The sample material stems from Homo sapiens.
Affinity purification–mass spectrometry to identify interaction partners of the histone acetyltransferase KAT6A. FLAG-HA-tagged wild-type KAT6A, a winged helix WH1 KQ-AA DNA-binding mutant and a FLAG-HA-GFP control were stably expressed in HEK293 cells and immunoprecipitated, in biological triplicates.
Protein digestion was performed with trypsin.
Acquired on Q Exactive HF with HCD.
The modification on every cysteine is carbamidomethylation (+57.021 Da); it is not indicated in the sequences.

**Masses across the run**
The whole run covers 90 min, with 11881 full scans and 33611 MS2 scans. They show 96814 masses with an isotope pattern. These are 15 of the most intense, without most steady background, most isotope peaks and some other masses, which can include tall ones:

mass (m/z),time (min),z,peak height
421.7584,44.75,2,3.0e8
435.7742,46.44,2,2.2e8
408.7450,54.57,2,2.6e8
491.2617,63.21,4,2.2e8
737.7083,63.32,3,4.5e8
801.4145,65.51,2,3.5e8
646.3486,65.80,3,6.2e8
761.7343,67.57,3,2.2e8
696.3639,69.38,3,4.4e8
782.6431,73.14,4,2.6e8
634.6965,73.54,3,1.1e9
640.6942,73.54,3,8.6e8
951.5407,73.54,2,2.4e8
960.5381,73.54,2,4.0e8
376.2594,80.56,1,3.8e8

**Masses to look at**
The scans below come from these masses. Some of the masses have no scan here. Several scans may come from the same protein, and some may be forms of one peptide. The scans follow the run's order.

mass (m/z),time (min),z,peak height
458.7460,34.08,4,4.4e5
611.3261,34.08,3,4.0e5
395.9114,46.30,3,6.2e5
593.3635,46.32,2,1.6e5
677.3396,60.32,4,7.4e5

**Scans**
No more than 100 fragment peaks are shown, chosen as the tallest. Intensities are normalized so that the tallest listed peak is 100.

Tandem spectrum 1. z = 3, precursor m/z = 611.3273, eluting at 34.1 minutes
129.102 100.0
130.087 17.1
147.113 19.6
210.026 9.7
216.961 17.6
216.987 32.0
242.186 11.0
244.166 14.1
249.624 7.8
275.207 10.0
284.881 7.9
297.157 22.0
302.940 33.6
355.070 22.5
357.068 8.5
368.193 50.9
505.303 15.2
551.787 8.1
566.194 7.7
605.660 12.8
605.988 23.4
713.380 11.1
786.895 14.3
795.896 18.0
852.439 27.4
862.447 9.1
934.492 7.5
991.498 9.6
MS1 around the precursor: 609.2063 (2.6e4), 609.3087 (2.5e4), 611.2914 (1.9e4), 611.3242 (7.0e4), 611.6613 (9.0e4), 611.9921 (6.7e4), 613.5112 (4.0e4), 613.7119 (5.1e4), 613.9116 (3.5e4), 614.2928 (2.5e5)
Annotation: {"y1 +K": 147.113, "y2 +K": 275.207, "y4 +TE": 505.303, "y7 +DEI": 862.447, "y8 +E": 991.498, "y13 2+": 795.896, "y14 2+ +I": 852.439, "b2 +KI": 242.186, "b6": 713.380, "y1-H2O": 129.102, "y1-NH3": 130.087, "y9-NH3 2+": 551.787, "y13-H2O 2+": 786.895, "parent-NH3 3+": 605.660}
Likeliest peptide: KIEQVDKEDEITEKK
Match confidence: firm, 99%
From: Nucleolar protein 58 (NOP58, Q9Y2X3)

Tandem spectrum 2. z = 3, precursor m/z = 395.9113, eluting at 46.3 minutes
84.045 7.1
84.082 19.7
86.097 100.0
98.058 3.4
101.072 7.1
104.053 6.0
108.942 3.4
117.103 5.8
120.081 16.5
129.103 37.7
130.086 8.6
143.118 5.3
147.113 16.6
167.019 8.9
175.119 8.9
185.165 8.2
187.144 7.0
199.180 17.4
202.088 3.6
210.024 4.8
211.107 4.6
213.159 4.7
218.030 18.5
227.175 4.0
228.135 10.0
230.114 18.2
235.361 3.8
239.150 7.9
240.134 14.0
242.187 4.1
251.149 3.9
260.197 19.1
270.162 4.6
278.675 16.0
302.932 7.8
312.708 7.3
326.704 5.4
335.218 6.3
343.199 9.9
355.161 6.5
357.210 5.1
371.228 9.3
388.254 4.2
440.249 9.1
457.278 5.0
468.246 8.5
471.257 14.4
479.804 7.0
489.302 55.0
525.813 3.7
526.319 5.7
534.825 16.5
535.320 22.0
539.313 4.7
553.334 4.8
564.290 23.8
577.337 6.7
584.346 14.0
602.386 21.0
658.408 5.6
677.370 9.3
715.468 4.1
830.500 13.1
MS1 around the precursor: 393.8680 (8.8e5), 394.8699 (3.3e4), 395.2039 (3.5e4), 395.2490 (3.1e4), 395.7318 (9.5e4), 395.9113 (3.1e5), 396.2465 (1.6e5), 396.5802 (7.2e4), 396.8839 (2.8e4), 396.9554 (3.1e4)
Annotation: {"y1 +K": 147.113, "y2 +L": 260.197, "y3 +Q": 388.254, "y4 +T": 489.302, "y5 +L": 602.386, "y6 +I": 715.468, "y7 +D": 830.500, "y8 2+ +K": 479.804, "b2 +VQ": 228.135, "b4 +KD": 471.257, "b5 +I": 584.346, "y1-H2O": 129.103, "y1-NH3": 130.086, "y2-H2O": 242.187, "y3-NH3": 371.228, "y9-H2O 2+": 534.825, "y9-NH3 2+": 535.320, "b2-NH3": 211.107, "internal IL-CO": 199.180, "internal IL": 227.175, "internal TQ": 230.114, "internal LTQ": 343.199, "internal KDI": 357.210, "imm. Q-NH3": 84.045, "imm. K-NH3": 84.082, "imm. L/I": 86.097, "imm. Q": 101.072}
Likeliest peptide: VQKDILTQLK
Match confidence: firm, 99%
From: RecQ-like DNA helicase BLM (BLM, P54132)

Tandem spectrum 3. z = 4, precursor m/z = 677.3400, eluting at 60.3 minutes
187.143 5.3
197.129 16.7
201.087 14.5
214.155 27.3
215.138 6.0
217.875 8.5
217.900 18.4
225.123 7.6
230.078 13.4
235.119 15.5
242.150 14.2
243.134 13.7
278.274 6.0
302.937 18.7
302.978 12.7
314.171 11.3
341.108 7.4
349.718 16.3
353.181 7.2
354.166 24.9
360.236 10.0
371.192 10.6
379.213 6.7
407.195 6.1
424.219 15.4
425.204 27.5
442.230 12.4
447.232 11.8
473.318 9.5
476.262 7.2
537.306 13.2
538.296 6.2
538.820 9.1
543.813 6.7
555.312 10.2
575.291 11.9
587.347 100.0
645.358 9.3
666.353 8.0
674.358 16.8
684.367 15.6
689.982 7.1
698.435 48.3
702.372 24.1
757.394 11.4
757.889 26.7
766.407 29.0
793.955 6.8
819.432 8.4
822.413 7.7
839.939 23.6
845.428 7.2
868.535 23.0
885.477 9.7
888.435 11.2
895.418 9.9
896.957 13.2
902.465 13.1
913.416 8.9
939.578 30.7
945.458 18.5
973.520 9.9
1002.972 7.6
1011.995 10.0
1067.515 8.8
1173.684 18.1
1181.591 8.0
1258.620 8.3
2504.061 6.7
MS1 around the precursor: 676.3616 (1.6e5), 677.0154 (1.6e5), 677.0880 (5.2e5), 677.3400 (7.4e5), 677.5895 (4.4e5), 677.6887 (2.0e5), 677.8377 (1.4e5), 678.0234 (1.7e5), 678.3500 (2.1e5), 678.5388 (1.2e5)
Annotation: {"y3 +GKR": 360.236, "y4 +L": 473.318, "y6 +PQ": 698.435, "y6 2+": 349.718, "y8 +GL": 868.535, "y9 +A": 939.578, "y10 2+ +H": 538.820, "y11 +P": 1173.684, "y11 2+": 587.347, "y13 2+ +DD": 702.372, "y14 2+ +Q": 766.407, "y15 2+ +F": 839.939, "y16 2+ +N": 896.957, "b2 +QL": 242.150, "b3 +E": 371.192, "b4 +A": 442.230, "b5 +L": 555.312, "b8 +END": 913.416, "y14-H2O 2+": 757.394, "y14-NH3 2+": 757.889, "y16-NH3 2+": 888.435, "y17-H2O 2+": 945.458, "y18-NH3 2+": 1002.972, "b2-NH3": 225.123, "b3-H2O": 353.181, "b3-NH3": 354.166, "b4-H2O": 424.219, "b4-NH3": 425.204, "b5-H2O": 537.306, "b6-H2O": 666.353, "b8-H2O": 895.418, "a2": 214.155, "internal EA": 201.087, "internal LE-CO": 215.138, "internal ND": 230.078, "internal PH": 235.119, "internal LE": 243.134, "internal LEA": 314.171, "internal PHAGL": 476.262}
Likeliest peptide: QLEALENDNFQDDPHAGLPQLGKR selected as M+1
Match confidence: firm, 99%
From: Zinc finger HIT domain-containing protein 1 (ZNHIT1, O43257)

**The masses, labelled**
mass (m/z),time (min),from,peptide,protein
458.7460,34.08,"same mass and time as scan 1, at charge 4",KIEQVDKEDEITEKK,NOP58
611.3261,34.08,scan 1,KIEQVDKEDEITEKK,NOP58
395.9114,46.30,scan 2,VQKDILTQLK,BLM
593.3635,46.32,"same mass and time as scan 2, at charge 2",VQKDILTQLK,BLM
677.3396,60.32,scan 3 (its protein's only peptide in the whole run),QLEALENDNFQDDPHAGLPQLGKR selected as M+1,ZNHIT1 (rests on one peptide)